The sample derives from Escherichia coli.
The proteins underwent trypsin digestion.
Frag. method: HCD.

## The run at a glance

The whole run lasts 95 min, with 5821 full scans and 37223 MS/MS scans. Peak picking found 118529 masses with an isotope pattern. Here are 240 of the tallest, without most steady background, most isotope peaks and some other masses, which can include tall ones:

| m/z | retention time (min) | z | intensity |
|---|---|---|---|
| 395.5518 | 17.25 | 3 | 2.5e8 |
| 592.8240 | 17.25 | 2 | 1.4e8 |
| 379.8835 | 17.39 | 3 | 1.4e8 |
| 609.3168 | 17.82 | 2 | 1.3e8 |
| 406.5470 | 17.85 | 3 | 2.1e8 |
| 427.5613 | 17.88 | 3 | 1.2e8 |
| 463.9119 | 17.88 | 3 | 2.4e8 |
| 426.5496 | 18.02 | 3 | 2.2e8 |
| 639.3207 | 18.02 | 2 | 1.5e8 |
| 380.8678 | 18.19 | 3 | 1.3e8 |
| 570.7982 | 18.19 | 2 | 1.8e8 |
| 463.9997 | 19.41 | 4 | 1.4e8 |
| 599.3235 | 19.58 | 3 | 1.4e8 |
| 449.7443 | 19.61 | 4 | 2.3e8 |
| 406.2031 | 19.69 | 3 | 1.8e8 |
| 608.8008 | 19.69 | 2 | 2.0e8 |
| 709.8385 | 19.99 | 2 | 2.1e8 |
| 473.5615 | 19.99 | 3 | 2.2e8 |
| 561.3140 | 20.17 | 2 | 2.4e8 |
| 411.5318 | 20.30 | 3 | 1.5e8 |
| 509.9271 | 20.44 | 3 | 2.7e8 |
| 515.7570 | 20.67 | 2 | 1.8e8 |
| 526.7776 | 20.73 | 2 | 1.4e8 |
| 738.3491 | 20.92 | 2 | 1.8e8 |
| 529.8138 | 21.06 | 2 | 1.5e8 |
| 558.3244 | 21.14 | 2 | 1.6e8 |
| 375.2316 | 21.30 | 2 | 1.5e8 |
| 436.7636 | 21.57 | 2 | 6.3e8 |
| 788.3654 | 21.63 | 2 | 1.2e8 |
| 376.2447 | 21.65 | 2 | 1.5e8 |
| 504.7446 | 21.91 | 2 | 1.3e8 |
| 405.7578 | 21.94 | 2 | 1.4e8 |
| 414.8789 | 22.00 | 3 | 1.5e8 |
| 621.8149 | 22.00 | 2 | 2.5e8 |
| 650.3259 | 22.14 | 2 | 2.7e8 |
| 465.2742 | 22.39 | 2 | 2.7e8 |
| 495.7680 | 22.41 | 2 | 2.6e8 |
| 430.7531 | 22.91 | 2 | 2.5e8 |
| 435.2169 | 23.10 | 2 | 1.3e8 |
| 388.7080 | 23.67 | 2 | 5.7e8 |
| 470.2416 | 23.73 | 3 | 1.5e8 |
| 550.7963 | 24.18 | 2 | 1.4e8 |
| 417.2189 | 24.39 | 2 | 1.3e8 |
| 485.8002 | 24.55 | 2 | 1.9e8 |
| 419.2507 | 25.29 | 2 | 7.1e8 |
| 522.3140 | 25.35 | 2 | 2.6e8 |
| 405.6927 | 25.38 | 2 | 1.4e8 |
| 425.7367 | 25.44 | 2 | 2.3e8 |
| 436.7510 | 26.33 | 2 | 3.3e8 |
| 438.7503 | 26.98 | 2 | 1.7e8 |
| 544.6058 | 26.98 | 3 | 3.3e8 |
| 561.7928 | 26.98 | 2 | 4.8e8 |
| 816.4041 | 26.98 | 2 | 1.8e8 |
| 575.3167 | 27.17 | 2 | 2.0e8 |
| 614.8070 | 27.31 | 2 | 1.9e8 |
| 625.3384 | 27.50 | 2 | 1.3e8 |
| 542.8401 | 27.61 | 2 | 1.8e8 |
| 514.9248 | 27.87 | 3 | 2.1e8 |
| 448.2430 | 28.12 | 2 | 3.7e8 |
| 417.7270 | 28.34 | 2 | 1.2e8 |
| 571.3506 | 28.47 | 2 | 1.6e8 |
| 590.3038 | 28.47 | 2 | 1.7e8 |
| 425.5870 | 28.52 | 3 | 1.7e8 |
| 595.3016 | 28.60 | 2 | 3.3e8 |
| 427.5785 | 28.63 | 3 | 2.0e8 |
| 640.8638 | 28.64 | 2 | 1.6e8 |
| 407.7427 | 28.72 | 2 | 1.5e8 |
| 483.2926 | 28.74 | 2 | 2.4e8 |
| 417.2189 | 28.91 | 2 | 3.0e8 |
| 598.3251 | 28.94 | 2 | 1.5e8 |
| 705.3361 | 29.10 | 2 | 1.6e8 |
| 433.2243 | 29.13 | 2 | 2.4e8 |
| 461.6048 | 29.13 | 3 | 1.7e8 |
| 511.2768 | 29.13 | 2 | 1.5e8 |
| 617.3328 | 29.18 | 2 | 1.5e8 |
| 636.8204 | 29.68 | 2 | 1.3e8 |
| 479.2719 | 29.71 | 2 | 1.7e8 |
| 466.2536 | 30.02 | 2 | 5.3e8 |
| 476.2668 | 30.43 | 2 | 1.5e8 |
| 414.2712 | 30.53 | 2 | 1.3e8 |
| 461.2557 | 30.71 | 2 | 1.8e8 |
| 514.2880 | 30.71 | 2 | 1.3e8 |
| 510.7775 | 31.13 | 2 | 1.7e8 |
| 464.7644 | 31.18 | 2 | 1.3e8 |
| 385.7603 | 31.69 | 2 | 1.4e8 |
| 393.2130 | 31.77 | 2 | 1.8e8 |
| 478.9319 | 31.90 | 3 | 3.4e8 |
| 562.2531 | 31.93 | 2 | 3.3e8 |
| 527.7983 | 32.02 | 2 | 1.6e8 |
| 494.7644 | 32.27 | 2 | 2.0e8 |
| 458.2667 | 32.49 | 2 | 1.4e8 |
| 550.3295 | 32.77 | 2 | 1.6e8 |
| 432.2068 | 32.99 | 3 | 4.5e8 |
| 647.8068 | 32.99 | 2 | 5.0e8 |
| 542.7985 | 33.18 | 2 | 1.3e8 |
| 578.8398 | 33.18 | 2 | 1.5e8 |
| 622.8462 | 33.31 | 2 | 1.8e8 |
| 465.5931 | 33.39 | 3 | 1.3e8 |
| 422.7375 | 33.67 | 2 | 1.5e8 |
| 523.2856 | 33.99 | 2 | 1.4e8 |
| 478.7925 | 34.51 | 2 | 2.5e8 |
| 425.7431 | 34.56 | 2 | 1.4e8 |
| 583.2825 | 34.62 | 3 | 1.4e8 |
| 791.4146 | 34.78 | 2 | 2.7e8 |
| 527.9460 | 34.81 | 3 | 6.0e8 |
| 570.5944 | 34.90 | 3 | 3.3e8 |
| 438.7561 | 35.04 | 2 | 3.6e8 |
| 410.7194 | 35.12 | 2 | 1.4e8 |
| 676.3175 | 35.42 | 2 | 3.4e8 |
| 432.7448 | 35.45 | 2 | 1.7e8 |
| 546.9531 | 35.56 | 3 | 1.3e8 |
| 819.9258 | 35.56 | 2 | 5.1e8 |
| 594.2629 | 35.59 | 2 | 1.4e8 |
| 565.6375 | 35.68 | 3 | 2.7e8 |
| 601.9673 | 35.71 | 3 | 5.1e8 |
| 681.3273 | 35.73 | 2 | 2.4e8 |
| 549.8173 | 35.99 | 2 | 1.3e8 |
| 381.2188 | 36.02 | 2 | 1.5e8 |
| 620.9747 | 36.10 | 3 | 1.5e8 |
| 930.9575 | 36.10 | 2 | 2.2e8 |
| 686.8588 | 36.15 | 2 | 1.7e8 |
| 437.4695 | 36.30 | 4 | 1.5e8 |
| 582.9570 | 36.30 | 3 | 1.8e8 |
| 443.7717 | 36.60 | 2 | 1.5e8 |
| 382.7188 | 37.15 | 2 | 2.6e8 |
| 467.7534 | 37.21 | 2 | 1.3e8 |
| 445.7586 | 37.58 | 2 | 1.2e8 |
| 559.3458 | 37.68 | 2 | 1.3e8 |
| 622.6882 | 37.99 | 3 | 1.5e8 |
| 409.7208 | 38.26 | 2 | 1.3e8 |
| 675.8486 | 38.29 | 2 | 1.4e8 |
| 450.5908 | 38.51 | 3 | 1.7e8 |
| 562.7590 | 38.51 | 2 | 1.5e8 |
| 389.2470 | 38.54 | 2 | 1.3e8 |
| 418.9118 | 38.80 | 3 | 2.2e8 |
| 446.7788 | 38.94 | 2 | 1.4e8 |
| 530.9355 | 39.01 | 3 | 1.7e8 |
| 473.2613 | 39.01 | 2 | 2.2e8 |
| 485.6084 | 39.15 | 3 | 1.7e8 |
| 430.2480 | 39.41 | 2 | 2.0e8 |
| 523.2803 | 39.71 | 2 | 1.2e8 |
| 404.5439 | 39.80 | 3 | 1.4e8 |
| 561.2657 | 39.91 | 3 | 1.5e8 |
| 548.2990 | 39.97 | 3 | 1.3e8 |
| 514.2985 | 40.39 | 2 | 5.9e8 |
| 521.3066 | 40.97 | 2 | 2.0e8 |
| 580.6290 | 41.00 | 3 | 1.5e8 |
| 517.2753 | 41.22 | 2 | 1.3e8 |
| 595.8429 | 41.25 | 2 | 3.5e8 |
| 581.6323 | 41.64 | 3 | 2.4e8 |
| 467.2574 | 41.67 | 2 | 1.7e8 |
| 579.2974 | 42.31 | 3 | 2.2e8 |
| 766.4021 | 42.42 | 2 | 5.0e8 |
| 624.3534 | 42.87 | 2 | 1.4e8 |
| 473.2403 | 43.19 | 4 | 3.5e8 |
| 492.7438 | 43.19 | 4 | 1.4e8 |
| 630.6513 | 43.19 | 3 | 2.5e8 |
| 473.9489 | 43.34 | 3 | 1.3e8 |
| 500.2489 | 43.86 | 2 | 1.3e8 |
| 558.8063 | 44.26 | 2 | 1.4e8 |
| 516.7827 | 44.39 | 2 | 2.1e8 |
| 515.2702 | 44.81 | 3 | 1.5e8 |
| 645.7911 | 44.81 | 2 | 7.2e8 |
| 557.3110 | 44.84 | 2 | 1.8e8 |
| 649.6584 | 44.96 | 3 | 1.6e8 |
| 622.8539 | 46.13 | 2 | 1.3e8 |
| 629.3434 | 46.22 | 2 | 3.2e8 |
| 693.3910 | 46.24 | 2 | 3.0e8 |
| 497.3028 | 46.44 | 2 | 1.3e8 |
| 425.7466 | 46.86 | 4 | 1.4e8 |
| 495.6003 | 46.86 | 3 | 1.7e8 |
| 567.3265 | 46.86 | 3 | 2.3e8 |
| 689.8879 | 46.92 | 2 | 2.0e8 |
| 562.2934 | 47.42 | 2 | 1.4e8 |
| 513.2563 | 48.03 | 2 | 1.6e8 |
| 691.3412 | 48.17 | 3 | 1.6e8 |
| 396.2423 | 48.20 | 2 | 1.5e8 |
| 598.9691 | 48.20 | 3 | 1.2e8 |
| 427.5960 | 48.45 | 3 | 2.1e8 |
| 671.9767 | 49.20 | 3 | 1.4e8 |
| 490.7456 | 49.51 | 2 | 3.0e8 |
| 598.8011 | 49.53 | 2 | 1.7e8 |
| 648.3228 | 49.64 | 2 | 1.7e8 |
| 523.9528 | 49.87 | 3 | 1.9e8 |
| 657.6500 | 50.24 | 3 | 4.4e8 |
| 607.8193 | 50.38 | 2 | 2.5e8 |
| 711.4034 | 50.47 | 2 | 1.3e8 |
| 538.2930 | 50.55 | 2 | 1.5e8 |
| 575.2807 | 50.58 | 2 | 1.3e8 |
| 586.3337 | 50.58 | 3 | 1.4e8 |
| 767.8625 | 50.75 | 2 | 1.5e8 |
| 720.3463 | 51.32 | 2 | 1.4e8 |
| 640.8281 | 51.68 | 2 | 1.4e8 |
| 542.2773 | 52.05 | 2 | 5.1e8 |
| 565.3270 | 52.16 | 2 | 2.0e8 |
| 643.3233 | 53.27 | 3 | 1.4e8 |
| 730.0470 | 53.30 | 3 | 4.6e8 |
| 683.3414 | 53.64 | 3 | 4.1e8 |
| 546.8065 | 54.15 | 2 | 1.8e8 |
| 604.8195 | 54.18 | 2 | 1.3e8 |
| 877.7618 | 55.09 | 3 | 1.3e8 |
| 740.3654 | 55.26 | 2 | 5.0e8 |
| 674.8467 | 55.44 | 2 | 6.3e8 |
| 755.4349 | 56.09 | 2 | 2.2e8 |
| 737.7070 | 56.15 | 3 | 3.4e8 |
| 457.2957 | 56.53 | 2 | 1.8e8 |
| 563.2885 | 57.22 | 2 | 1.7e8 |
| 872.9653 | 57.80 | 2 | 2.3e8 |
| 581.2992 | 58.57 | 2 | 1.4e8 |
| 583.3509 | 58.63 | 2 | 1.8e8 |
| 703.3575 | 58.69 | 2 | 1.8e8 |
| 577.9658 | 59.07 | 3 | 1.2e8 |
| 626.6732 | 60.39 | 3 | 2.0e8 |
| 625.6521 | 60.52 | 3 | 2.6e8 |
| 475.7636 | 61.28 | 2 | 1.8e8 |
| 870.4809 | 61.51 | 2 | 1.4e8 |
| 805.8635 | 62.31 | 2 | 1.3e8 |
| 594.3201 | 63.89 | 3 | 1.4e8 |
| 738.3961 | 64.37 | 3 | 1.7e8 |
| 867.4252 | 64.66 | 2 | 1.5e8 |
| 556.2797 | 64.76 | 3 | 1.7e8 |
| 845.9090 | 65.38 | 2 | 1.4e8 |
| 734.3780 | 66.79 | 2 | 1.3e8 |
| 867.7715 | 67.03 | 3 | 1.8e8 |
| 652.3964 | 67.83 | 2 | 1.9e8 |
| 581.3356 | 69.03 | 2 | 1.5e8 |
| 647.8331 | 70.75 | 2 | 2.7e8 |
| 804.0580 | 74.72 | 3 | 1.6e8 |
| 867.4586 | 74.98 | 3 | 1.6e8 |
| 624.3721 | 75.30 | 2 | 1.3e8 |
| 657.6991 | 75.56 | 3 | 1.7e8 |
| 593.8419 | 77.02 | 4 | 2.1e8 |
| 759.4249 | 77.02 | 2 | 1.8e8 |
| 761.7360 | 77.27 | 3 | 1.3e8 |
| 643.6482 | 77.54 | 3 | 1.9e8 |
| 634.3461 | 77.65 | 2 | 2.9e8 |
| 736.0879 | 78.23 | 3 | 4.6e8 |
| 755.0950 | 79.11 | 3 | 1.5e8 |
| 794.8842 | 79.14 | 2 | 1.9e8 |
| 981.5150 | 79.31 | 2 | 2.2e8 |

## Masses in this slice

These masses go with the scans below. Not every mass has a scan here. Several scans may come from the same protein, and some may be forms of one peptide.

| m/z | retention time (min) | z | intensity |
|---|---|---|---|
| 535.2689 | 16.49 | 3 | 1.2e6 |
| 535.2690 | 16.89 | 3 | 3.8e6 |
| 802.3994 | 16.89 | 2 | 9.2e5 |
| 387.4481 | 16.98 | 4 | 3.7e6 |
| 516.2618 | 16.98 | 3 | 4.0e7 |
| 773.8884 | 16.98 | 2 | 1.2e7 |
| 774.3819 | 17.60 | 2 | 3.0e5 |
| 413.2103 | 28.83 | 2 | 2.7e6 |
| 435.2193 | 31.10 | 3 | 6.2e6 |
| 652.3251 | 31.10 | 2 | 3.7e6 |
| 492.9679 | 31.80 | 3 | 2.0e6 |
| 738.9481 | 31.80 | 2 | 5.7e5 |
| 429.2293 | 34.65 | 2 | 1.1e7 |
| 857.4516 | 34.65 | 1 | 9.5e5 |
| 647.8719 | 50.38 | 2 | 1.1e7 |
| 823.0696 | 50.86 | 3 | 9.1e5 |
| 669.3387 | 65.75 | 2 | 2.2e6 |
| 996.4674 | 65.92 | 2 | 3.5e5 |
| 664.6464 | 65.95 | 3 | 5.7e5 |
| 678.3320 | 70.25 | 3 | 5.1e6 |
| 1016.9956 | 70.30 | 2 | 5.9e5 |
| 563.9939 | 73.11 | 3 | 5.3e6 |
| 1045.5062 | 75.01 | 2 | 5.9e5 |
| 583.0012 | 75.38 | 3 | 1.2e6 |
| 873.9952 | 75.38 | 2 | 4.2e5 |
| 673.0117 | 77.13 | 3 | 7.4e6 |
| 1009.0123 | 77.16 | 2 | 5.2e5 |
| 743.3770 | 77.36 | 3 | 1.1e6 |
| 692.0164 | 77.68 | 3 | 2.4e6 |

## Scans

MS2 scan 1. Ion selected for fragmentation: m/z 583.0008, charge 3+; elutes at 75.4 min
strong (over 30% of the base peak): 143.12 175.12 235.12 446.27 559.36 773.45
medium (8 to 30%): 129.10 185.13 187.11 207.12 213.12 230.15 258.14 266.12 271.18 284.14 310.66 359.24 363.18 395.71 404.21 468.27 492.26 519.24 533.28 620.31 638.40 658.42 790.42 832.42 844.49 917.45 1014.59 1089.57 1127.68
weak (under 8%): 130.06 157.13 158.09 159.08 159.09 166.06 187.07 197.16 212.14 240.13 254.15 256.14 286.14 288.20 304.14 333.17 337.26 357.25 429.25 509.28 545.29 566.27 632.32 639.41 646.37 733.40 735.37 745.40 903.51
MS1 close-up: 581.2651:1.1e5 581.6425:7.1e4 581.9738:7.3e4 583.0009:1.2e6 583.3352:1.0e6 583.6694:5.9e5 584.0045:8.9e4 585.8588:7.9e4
Peak identities:
a1 143.12
y4 446.27
y5 559.36
y1 175.12
y7 773.45
internal-PH 235.12
y6 658.42
y8 844.49
internal-PHQ 363.18
b7 790.42
b5 620.31
b2 258.14
y2-NH3 271.18
y10 1014.59
b7++ 395.71
a2 230.15
internal-LA 185.13
b10 1089.57
b4 492.26
internal-PHQLG 533.28
y3 359.24
y11 1127.68
internal-PH-CO 207.12
b5++ 310.66
internal-HQ 266.12
b6 733.40
b8 903.51
internal-PHQLGL 646.37
internal-LA-CO 157.13
internal-ADV 286.14
y1-NH3 158.09
y2 288.20
internal-SA 159.08
b10++ 545.29
internal-AD 187.07
y4-NH3 429.25
b2-H2O 240.13
Sequence: (+57.02)-ISPHQLGLADVLSALR, 0.70; else other, 0.30

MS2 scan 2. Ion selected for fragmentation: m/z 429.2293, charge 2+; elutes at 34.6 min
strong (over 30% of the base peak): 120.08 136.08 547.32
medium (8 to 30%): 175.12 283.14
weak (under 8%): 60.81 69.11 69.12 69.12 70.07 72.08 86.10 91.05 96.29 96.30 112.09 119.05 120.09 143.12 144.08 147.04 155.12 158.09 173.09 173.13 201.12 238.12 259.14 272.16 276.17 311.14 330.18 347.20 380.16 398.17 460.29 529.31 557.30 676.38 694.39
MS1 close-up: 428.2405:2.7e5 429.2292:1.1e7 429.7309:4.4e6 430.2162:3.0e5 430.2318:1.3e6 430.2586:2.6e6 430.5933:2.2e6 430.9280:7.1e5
Peak identities:
Imm-Y 136.08
Imm-F 120.08
y5 547.32
a2 283.14
y1 175.12
y3 347.20
Imm-L/I 86.10
y6 694.39
internal-SL-CO 173.13
y3-NH3 330.18
y2-NH3 259.14
y4 460.29
b2 311.14
y1-NH3 158.09
internal-SL 201.12
internal-SLA 272.16
y2 276.17
internal-AT 173.09
b3-H2O 380.16
y5-H2O 529.31
b3 398.17
Imm-R-NH3 112.09
Sequence: YFSLATR, 0.99

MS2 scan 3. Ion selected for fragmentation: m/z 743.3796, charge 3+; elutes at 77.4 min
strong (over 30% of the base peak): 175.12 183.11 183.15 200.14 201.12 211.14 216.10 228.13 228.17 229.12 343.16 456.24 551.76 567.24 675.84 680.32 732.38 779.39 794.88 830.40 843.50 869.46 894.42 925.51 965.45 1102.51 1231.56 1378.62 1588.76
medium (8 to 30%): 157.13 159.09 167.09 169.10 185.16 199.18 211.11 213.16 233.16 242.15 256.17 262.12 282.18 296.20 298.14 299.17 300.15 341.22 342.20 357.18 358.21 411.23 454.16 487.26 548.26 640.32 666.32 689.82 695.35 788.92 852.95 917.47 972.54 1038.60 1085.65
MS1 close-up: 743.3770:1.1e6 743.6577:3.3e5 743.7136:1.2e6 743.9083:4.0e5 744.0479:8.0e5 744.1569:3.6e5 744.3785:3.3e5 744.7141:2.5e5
Peak identities:
internal-IN 228.13
b2 229.12
y8 965.45
a2 201.12
internal-PL-CO 183.15
y9 1102.51
y13++ 794.88
y6 779.39
internal-DIN 343.16
internal-PL 211.14
internal-IN-CO 200.14
y7 894.42
y14++ 830.40
y13 1588.76
y10 1231.56
y1 175.12
b4 456.24
y5 680.32
y9++ 551.76
y11 1378.62
internal-NIA 299.17
y11++ 689.82
internal-VL-CO 185.16
internal-AP 169.10
internal-VL 213.16
internal-PLF 358.21
internal-PLFE 487.26
internal-IAP 282.18
internal-INI 341.22
b3 342.20
internal-PLFEHA 695.35
b2-H2O 211.11
Sequence: IDINIAPLFEHADVLMC(+57.02)TR, 0.99

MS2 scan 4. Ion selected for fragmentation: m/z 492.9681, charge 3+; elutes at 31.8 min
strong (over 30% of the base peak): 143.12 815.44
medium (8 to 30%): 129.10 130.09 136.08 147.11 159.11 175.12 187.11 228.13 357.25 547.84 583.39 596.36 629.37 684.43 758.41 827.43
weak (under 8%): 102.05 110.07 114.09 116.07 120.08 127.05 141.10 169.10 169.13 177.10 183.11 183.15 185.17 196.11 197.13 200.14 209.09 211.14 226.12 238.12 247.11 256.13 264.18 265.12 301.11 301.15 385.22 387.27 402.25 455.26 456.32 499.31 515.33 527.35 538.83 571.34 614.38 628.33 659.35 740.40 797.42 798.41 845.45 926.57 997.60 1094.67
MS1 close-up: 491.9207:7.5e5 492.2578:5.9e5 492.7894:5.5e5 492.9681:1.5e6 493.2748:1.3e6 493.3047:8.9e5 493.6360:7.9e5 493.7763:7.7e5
Peak identities:
a2 159.11
y1 175.12
y11++ 596.36
b2 187.11
y5 583.39
y10++ 547.84
y10 1094.67
b2-H2O 169.10
y3 387.27
y9++ 499.31
y8 926.57
y10-H2O++ 538.83
Sequence: SVVPPATNKPVVLR, 0.99

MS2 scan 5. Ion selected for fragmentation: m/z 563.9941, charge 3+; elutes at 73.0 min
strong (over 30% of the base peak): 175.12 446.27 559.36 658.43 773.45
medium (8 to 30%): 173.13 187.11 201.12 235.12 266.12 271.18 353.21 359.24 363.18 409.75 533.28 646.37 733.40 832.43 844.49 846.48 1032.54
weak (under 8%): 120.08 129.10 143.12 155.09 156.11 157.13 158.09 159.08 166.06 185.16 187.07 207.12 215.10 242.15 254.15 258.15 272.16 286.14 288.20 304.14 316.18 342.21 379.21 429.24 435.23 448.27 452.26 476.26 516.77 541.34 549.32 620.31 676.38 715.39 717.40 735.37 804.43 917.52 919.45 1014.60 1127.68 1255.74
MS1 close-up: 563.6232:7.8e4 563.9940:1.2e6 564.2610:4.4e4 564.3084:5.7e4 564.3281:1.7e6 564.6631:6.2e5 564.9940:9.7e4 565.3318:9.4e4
Peak identities:
y4 446.27
y5 559.36
y7 773.45
y1 175.12
y6 658.43
internal-PH 235.12
b7 733.40
y8 844.49
internal-PHQ 363.18
b10 1032.54
a2 173.13
y3 359.24
y2-NH3 271.18
b2 201.12
internal-DV-CO 187.11
b8 846.48
internal-HQ 266.12
internal-PHQLG 533.28
internal-PHQLGL 646.37
internal-LSA-H2O 254.15
y10 1014.60
b6 676.38
y1-NH3 158.09
y2 288.20
b10++ 516.77
internal-PH-CO 207.12
y5-H2O 541.34
internal-PHQL 476.26
y11 1127.68
b4 435.23
internal-LSA 272.16
y4-NH3 429.24
internal-DV 215.10
b7-H2O 715.39
y3-NH3 342.21
internal-AD 187.07
b9 917.52
y12 1255.74
internal-HQL 379.21
internal-SA 159.08
internal-QL 242.15
internal-ADV 286.14
Sequence: ISPHQLGLADVLSALR, 0.99

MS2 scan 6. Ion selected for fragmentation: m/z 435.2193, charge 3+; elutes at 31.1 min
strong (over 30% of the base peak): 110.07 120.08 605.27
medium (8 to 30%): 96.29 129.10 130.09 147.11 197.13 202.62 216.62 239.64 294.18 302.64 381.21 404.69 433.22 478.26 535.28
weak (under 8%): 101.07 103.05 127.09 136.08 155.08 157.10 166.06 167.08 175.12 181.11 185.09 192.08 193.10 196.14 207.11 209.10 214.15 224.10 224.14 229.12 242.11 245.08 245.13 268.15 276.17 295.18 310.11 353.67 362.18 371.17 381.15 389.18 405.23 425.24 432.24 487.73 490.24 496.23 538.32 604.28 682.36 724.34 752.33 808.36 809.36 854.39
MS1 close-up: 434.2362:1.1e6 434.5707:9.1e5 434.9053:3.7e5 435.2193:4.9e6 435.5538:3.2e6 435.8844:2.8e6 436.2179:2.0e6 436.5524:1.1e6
Peak identities:
Imm-F 120.08
Imm-H 110.07
b6-NH3 605.27
y1-H2O 129.10
y1 147.11
y1-NH3 130.09
b6-H2O++ 302.64
y2 294.18
y3 381.21
b4-H2O++ 216.62
y4 478.26
y4++ 239.64
y5 535.28
b8-H2O++ 404.69
b4-NH3 433.22
internal-AH 209.10
b8-NH3 809.36
internal-HGD 310.11
internal-PS 185.09
b3-H2O 295.18
internal-GP-CO 127.09
b5-NH3 490.24
b6-H2O 604.28
b7-NH3 752.33
a1 101.07
b2-H2O 224.14
y9++ 496.23
b8-H2O 808.36
internal-AH-CO 181.11
internal-PS-H2O 167.08
internal-GPS-H2O 224.10
internal-GPS 242.11
y8 854.39
internal-AHGD 381.15
internal-GP 155.08
internal-PS-CO 157.10
y9-NH3++ 487.73
a2 214.15
b4-H2O 432.24
b5-H2O++ 245.13
y2-H2O 276.17
internal-FGPS 389.18
y5++ 268.15
y6 682.36
Sequence: QLAHGDFGPSFK, 0.99

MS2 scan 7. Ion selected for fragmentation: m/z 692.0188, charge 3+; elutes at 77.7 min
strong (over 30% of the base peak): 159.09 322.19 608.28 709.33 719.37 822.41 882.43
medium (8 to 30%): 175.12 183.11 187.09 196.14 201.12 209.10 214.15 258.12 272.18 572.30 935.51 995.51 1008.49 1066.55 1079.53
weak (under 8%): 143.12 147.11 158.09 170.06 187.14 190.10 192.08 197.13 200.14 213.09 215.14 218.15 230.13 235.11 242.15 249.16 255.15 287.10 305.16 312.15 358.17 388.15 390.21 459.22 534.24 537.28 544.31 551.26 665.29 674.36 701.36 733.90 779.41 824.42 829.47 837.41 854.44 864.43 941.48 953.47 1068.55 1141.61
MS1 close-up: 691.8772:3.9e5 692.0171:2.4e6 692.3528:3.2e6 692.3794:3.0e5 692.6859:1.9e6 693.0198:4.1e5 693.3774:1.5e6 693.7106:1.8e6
Peak identities:
Imm-W 159.09
y2 322.19
y6 709.33
y7 822.41
b7 882.43
b6 719.37
y5 608.28
y8 1008.49
y1 175.12
b9 1066.55
y9 1079.53
b5 572.30
b8 995.51
internal-AW 258.12
internal-TL-H2O 197.13
y2-NH3 305.16
y1-NH3 158.09
b7-H2O 864.43
internal-TL 215.14
b3 358.17
a7 854.44
b6-H2O 701.36
internal-TGND 388.15
internal-AW-CO 230.13
y4 551.26
a5 544.31
b4 459.22
internal-GND 287.10
internal-TL-CO 187.14
Sequence: (+57.02)-KGDTLFYIAWITGNDFR, 0.65; else K(+57.02)GDTLFYIAWITGNDFR, 0.05; else other, 0.30
These differ only in where the modification sits.

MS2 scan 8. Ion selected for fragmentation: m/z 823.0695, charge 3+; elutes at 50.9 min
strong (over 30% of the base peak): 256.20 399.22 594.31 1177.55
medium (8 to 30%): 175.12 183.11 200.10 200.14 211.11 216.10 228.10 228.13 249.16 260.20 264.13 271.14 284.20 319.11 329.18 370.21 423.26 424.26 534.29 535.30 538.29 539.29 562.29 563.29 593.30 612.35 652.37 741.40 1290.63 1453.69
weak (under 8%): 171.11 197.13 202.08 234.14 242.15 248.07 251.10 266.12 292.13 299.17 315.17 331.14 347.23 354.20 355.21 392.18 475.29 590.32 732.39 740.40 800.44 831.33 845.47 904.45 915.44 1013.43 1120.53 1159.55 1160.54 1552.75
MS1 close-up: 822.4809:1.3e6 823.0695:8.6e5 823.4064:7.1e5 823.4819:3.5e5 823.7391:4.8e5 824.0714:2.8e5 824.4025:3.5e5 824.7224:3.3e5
Peak identities:
b11 1177.55
y12 1453.69
b12 1290.63
b2 228.13
internal-AAQ 271.14
y5 612.35
internal-SC(+57.02)A 319.11
y2 260.20
internal-VAAQ 370.21
internal-QSI 329.18
y6 741.40
a2 200.14
b2-NH3 211.11
b3 315.17
y3 347.23
y7 904.45
y13 1552.75
internal-AQV 299.17
b11-NH3 1160.54
y9 1120.53
b11-H2O 1159.55
y4 475.29
internal-C(+57.02)AV 331.14
b9 915.44
internal-AVA 242.15
Sequence: LNSC(+57.02)AVAAQVYIGSEYEHQSIK, 0.99

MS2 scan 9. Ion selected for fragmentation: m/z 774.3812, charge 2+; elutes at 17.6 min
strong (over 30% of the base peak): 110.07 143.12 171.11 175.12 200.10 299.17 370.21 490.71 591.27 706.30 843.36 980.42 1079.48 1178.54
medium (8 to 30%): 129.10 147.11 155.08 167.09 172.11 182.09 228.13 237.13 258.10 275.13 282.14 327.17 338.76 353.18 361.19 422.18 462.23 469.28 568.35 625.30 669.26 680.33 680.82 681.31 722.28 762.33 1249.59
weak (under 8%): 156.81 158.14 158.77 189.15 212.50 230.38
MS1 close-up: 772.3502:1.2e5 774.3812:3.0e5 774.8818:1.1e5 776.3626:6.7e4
Peak identities:
b3 299.17
b4 370.21
y8 980.42
y7 843.36
y1 175.12
y9 1079.48
y6 706.30
y8++ 490.71
y5 591.27
y10 1178.54
Imm-H 110.07
a2 143.12
b2 171.11
internal-QA 200.10
b5 469.28
y11 1249.59
y7++ 422.18
y11++ 625.30
y4 462.23
b6 568.35
internal-HH 275.13
internal-VH 237.13
b4-NH3 353.18
b3-NH3 282.14
y3 361.19
internal-QA-CO 172.11
internal-VQ 228.13
Sequence: AVQAVVHHN(+0.98)ETADR, 0.99

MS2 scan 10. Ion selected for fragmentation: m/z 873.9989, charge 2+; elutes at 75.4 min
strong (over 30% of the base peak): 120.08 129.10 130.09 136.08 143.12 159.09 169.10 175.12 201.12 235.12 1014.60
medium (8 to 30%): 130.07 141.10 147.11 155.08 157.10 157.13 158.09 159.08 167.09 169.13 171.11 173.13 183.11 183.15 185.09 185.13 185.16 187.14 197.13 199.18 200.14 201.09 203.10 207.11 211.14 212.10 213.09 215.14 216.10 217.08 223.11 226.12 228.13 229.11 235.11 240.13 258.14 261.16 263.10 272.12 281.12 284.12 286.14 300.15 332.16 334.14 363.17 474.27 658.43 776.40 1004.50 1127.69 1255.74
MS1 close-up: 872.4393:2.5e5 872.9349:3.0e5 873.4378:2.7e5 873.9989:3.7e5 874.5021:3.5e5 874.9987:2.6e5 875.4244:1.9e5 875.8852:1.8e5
Peak identities:
a1 143.12
y1 175.12
y10 1014.60
y11 1127.69
b1 171.11
y12 1255.74
y6 658.43
b2-H2O 240.13
b2 258.14
y1-NH3 158.09
Sequence: (+57.02)-ISPHQLGLADVLSALR, 0.30; else ISPH(+57.02)QLGLADVLSALR, 0.10; else other, 0.60
These differ only in where the modification sits.

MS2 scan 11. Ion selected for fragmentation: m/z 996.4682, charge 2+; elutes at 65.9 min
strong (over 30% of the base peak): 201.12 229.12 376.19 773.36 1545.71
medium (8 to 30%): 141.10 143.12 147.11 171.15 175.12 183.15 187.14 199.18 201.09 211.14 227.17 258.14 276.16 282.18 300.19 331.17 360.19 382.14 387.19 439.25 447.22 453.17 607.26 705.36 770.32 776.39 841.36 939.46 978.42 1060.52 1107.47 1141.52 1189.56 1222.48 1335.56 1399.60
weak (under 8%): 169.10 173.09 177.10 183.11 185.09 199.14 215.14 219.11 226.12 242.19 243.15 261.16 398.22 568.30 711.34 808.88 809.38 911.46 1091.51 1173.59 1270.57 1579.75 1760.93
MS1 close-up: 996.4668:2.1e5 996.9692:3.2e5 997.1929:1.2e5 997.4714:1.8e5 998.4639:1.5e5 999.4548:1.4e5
Peak identities:
a2 201.12
b2 229.12
b3 376.19
y13 1545.71
y13++ 773.36
internal-PL 211.14
internal-PL-CO 183.15
y10 1222.48
y7 841.36
internal-APL 282.18
y8 978.42
internal-LI-CO 199.18
y1 147.11
internal-PLID 439.25
y11 1335.56
y6 770.32
y5 607.26
b4 447.22
y2-H2O 258.14
y9 1107.47
internal-LI 227.17
y2 276.16
internal-AP-CO 141.10
internal-DEHA 453.17
y3-H2O 387.19
internal-DEH 382.14
internal-FA 219.11
y14++ 808.88
internal-IF 261.16
internal-PLIDE 568.30
internal-AP 169.10
Sequence: DIFAPLIDEHAYSDEEK, 0.99

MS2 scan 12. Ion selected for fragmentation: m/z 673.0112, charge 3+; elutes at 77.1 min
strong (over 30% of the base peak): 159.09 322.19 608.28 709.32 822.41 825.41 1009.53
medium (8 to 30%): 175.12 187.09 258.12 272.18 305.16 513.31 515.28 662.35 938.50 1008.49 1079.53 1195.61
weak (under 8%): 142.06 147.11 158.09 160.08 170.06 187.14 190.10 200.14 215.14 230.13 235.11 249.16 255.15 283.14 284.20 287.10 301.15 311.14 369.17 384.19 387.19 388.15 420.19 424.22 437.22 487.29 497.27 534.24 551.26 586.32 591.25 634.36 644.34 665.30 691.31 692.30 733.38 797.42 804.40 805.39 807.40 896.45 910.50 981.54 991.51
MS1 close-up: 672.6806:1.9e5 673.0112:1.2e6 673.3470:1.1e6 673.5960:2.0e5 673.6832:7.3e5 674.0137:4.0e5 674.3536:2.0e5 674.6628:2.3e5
Peak identities:
Imm-W 159.09
y2 322.19
y6 709.32
y7 822.41
y5 608.28
b9 1009.53
b7 825.41
b6 662.35
y8 1008.49
b8 938.50
y1 175.12
y9 1079.53
internal-AW 258.12
y2-NH3 305.16
b10 1195.61
b5 515.28
y6-NH3 692.30
internal-TL 215.14
y1-NH3 158.09
a7 797.42
y4 551.26
internal-AW-CO 230.13
internal-TGND 388.15
b3 301.15
b7-H2O 807.40
internal-TL-CO 187.14
b6-H2O 644.34
b5-H2O 497.27
a6 634.36
b3-H2O 283.14
internal-GND 287.10
b4-H2O 384.19
a9 981.54
a8 910.50
y7-NH3 805.39
y5-NH3 591.25
internal-FY 311.14
y7-H2O 804.40
internal-LFY 424.22
y3 437.22
internal-GDTL 387.19
a5 487.29
y3-NH3 420.19
y6-H2O 691.31
Sequence: KGDTLFYIAWITGNDFR, 0.99

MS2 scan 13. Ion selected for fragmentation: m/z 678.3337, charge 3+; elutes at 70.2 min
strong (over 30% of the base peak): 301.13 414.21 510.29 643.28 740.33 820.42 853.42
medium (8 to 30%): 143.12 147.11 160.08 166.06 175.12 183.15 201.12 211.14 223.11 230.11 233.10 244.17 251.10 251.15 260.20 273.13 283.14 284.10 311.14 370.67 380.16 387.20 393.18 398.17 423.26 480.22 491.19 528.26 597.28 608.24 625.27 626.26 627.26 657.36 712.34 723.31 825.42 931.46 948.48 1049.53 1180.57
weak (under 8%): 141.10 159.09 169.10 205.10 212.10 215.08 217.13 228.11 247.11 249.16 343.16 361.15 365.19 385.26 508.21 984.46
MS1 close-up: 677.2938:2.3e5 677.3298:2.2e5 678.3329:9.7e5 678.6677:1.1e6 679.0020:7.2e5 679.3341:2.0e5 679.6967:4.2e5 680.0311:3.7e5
Peak identities:
b5 643.28
b2 301.13
b7 853.42
y6 820.42
b6 740.33
b3 414.21
y4 510.29
y5 657.36
y1 147.11
internal-TQ 230.11
internal-YFS-H2O 380.16
internal-HLND 480.22
y2 260.20
b5-H2O 625.27
internal-YFS 398.17
y8 1049.53
y3 423.26
internal-PI-CO 183.15
y9 1180.57
b4 528.26
a2 273.13
internal-YF 311.14
b6-NH3 723.31
internal-YF-CO 283.14
y7 948.48
y7-NH3 931.46
internal-SY 251.10
a7 825.42
internal-HL 251.15
internal-SY-CO 223.11
a6 712.34
internal-PI 211.14
internal-MT 233.10
b6++ 370.67
internal-HLN 365.19
internal-MT-H2O 215.08
b8 984.46
internal-MT-CO 205.10
internal-TQ-H2O 212.10
internal-MTQ 361.15
Sequence: YHLNDPIMTQYFSYLK, 0.99

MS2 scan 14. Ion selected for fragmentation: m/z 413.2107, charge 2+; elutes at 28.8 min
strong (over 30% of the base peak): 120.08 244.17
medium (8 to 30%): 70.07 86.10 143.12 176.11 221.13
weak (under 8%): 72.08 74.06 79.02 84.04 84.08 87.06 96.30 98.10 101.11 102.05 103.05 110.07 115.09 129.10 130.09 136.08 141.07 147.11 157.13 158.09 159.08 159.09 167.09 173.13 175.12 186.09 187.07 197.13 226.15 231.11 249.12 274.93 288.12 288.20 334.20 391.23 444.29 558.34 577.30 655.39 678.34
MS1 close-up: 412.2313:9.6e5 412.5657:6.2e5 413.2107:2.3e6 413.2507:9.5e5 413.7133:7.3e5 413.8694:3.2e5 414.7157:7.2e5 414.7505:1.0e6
Peak identities:
Imm-F 120.08
y2 244.17
Imm-P 70.07
a2 221.13
y1-H2O 129.10
y1 147.11
Imm-K-NH3 84.08
y2-H2O 226.15
y5 577.30
y3 391.23
y6 678.34
internal-TGE 288.12
Imm-T 74.06
b2 249.12
Imm-E-H2O 84.04
y1-NH3 130.09
Imm-E 102.05
internal-GE 187.07
internal-TG 159.08
internal-TG-H2O 141.07
b2-H2O 231.11
Imm-K 101.11
Sequence: FTGEFPK, 0.99

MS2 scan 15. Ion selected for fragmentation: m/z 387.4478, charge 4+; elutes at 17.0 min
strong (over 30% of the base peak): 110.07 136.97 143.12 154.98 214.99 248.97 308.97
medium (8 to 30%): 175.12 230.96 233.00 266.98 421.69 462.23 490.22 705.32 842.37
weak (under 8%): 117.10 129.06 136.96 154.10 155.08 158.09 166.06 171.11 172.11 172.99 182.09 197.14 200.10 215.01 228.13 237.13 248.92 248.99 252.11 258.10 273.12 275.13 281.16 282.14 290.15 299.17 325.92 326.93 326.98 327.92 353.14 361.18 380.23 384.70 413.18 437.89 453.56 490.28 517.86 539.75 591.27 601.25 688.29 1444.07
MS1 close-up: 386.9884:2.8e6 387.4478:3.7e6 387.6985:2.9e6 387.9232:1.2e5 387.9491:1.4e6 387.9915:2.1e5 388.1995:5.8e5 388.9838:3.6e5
Against scan 9, this peptide measures about 0.99 Da lighter. The peaks in common include that scan's b2, b3, y1, y3, y4 and y5. Moved by the same mass, divided by the ion's charge: that scan's y6 to 705.32, y7 to 842.37, y7++ to 421.69, y8++ to 490.22.
Peak identities:
a2 143.12
Imm-H 110.07
y1 175.12
y6 705.32
y7 842.37
y4 462.23
y7++ 421.69
y8++ 490.22
b2 171.11
y3 361.18
y7-NH3++ 413.18
y1-NH3 158.09
y5 591.27
y6-NH3 688.29
y2 290.15
b3 299.17
y9++ 539.75
b3-H2O 281.16
b3-NH3 282.14
y2-NH3 273.12
Sequence: AVQAVVHHNETADR, 0.99

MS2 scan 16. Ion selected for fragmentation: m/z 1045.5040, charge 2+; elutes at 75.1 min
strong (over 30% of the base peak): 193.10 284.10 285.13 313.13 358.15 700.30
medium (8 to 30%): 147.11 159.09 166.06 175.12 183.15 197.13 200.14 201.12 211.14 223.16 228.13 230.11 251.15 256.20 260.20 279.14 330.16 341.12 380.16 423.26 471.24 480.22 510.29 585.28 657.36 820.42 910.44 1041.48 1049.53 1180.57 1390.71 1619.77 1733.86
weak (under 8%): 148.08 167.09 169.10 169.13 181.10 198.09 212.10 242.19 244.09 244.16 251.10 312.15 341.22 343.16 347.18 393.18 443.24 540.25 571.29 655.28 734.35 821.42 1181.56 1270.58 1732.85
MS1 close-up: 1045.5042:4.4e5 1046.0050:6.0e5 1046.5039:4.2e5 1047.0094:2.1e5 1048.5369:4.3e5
Peak identities:
b2 358.15
b5 700.30
a2 330.16
y11 1390.71
y1 147.11
internal-LN-CO 200.14
b3 471.24
y2 260.20
b7 910.44
internal-LN 228.13
y4 510.29
y6 820.42
internal-PI-CO 183.15
y5 657.36
y8 1049.53
internal-TQ 230.11
y3 423.26
y14 isotope 1733.86
internal-PI 211.14
b4 585.28
y13 1619.77
y9 1180.57
b8 1041.48
internal-TQY 393.18
internal-SY 251.10
b10 1270.58
y2-H2O 242.19
internal-PIMTQ 571.29
y14 1732.85
internal-TQ-H2O 212.10
a3 443.24
internal-PIMTQY 734.35
Sequence: YH(+57.02)LNDPIMTQYFSYLK, 0.35; else (+57.02)-YHLNDPIMTQYFSYLK, 0.35; else other, 0.30
These differ only in where the modification sits.

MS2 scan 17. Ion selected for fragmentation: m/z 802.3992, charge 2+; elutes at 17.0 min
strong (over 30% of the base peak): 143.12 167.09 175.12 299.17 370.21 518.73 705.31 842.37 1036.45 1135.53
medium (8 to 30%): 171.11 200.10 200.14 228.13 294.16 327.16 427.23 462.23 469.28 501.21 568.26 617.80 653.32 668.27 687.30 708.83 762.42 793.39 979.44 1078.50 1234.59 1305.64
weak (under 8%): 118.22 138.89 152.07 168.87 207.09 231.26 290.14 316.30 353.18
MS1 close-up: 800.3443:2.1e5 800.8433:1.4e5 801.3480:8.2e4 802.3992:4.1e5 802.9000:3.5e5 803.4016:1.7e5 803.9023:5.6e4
Against scan 15, this peptide measures about 57.02 Da heavier. The peaks in common include that scan's b2, b3, y1, y2, y4, y6 and y7. Moved by the same mass, divided by the ion's charge: that scan's y8++ to 518.73, y9++ to 568.26.
Peak identities:
b3 299.17
y7 842.37
y8 1036.45
y1 175.12
b4 370.21
y9 1135.53
y6 705.31
a2 143.12
y8++ 518.73
y9++ 568.26
b5 469.28
b2 171.11
y11++ 653.32
y12-NH3++ 708.83
y10 1234.59
y11 1305.64
internal-VQ-CO 200.14
y4 462.23
internal-VQ 228.13
internal-QA 200.10
y6-H2O 687.30
y10++ 617.80
internal-VH(+57.02) 294.16
b7 762.42
prec-H2O++ 793.39
y2 290.14
b4-NH3 353.18
Sequence: AVQAVVH(+57.02)HNETADR, 0.90

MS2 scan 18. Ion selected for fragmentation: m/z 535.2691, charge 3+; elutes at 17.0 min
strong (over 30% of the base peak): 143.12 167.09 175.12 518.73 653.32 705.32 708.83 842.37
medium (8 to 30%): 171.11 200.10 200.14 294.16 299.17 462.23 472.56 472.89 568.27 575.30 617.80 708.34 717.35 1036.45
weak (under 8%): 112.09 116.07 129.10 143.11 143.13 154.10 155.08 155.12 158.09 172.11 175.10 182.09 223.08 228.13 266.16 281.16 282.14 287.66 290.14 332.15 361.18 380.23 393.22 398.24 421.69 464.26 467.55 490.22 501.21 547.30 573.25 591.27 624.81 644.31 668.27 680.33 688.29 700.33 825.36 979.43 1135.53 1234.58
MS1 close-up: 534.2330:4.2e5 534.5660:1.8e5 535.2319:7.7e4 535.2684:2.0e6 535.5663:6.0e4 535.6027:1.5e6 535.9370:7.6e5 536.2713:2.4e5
Same neutral mass as scan 17, at another charge and at about the same time. Shared peaks include that scan's y7, y8, y8++, y9, y9++, y10, y10++ and y11++.
Peak identities:
a2 143.12
y7 842.37
y1 175.12
y12-NH3++ 708.83
y8++ 518.73
y11++ 653.32
y6 705.32
y9++ 568.27
b2 171.11
b3 299.17
y4 462.23
internal-VQ-CO 200.14
y8 1036.45
y12-H2O++ 708.34
y10++ 617.80
internal-VH(+57.02) 294.16
y12++ 717.35
internal-QA 200.10
y5 591.27
internal-QA-CO 172.11
b3-H2O 281.16
b3-NH3 282.14
internal-VQ 228.13
internal-H(+57.02)H 332.15
internal-VVH(+57.02) 393.22
y6-NH3 688.29
y9 1135.53
y5-H2O 573.25
y7++ 421.69
y10 1234.58
y1-NH3 158.09
internal-VH(+57.02)-CO 266.16
y3 361.18
y2 290.14
internal-VQAV 398.24
y11-H2O++ 644.31
internal-AVVH(+57.02) 464.26
Imm-R-NH3 112.09
Sequence: AVQAVVH(+57.02)HNETADR, 0.75; else other, 0.25

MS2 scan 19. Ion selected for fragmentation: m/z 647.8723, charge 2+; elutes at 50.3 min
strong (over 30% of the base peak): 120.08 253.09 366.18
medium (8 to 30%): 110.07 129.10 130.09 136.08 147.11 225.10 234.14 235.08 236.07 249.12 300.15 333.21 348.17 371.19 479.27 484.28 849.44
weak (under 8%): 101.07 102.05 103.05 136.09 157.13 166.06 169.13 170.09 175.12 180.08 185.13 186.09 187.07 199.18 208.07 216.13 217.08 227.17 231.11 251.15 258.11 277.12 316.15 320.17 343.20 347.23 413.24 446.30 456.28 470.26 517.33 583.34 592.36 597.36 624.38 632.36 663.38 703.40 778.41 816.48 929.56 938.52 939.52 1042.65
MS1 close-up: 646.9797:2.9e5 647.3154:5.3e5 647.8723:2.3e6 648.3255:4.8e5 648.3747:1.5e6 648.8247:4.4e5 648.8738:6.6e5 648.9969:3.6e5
Peak identities:
b2 253.09
b3 366.18
y2 234.14
Imm-H 110.07
y1-H2O 129.10
internal-IADA 371.19
y1 147.11
a2 225.10
y3 333.21
b4 479.27
b2-H2O 235.08
b8 849.44
b3-H2O 348.17
y1-NH3 130.09
internal-IAD 300.15
y8 816.48
y9 929.56
y2-H2O 216.13
b7 778.41
internal-ADA 258.11
internal-LI 227.17
y7 703.40
y7-H2O++ 343.20
y9-H2O++ 456.28
y5 517.33
internal-LI-CO 199.18
internal-HL 251.15
internal-IIAD 413.24
y10 1042.65
internal-IA 185.13
y4 446.30
b6 663.38
internal-IA-CO 157.13
y6 632.36
internal-AD 187.07
Sequence: DHLIIADAIVSK, 0.99

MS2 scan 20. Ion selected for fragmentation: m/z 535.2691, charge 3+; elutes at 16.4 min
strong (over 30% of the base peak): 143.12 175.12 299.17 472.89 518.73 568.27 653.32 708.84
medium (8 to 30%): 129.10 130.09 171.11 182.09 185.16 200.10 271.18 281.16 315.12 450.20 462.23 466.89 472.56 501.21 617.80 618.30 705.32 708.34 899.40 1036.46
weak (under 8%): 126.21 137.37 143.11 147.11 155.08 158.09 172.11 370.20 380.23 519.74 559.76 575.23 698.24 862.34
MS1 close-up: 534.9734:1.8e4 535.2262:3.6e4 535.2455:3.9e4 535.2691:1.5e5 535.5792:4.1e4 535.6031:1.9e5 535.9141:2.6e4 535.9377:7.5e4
Same neutral mass as scan 17, at another charge. A modification may sit on another residue here, which would move the fragments between the two sites. Recurring here: scan 17's y1, y4, y6, y8, y8++, y9++, y10++ and y11++.
Peak identities:
a2 143.12
y8++ 518.73
y1 175.12
y12-NH3++ 708.84
y9++ 568.27
y11++ 653.32
b3 299.17
y7++ 450.20
y7 899.40
y10++ isotope 618.30
b2 171.11
y8 1036.46
y12-H2O++ 708.34
y10++ 617.80
y6 705.32
internal-QA 200.10
b3-H2O 281.16
y4 462.23
a3 271.18
y9-NH3++ 559.76
y1-NH3 158.09
internal-QA-CO 172.11
internal-HH(+57.02)NE 575.23
Sequence: AVQAVVHH(+57.02)NETADR, 0.75; else other, 0.25

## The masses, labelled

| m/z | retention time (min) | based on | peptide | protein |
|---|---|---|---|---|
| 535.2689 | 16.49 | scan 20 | AVQAVVHH(+57.02)NETADR (uncertain) | lsrF, if the peptide is right |
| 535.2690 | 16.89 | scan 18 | AVQAVVH(+57.02)HNETADR (uncertain) | lsrF, if the peptide is right |
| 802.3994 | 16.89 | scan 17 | AVQAVVH(+57.02)HNETADR | lsrF |
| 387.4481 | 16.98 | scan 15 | AVQAVVHHNETADR | lsrF |
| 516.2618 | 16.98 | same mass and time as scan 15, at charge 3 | AVQAVVHHNETADR | lsrF |
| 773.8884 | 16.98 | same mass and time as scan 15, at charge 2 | AVQAVVHHNETADR | lsrF |
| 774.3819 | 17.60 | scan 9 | AVQAVVHHN(+0.98)ETADR | lsrF |
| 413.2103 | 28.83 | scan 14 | FTGEFPK | hybD |
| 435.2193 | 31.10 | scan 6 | QLAHGDFGPSFK | oppB |
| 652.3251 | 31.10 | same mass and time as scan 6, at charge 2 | QLAHGDFGPSFK | oppB |
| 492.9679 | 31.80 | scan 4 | SVVPPATNKPVVLR | lsrF |
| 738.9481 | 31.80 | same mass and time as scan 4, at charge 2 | SVVPPATNKPVVLR | lsrF |
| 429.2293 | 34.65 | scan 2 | YFSLATR | lsrF |
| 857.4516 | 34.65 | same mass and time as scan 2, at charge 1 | YFSLATR | lsrF |
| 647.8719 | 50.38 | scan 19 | DHLIIADAIVSK | hybD |
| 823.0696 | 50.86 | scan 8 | LNSC(+57.02)AVAAQVYIGSEYEHQSIK | lsrF |
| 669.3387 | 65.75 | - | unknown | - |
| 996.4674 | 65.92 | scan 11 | DIFAPLIDEHAYSDEEK | yfbR |
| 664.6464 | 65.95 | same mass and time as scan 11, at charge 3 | DIFAPLIDEHAYSDEEK | yfbR |
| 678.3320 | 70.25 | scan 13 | YHLNDPIMTQYFSYLK | oppB |
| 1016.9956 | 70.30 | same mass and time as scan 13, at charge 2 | YHLNDPIMTQYFSYLK | oppB |
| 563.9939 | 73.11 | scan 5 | ISPHQLGLADVLSALR | hybD |
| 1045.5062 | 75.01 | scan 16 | YH(+57.02)LNDPIMTQYFSYLK (only a guess) | oppB, if the peptide is right |
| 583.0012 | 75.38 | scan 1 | (+57.02)-ISPHQLGLADVLSALR (uncertain) | hybD, if the peptide is right |
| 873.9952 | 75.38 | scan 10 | (+57.02)-ISPHQLGLADVLSALR (only a guess) | hybD, if the peptide is right |
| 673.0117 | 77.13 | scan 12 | KGDTLFYIAWITGNDFR | nlpD |
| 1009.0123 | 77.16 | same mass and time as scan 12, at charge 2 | KGDTLFYIAWITGNDFR | nlpD |
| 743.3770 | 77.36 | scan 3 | IDINIAPLFEHADVLMC(+57.02)TR | lsrF |
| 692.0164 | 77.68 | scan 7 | (+57.02)-KGDTLFYIAWITGNDFR (uncertain) | nlpD, if the peptide is right |

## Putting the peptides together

- Scans 2, 3, 4, 8, 9, 15 and 17: 5 peptides of 3-hydroxy-5-phosphonooxypentane-2,4-dione thiolase (lsrF, Q8XAZ1). These scans cover residues 71-89, 94-107, 133-154, 186-192 and 268-281 of its 291 residues. Scans 18 and 20 may belong here too.
- Scans 5, 14 and 19: 3 peptides of Hydrogenase 2 maturation protease (hybD, P37182). These scans cover residues 56-67 and 90-112 of its 164 residues. Scans 1 and 10 may belong here too.
- Scans 6 and 13: 2 peptides of Oligopeptide transport system permease protein OppB (oppB, P0AFH4). These scans cover residues 53-80 of its 306 residues. Scan 16 may belong here too.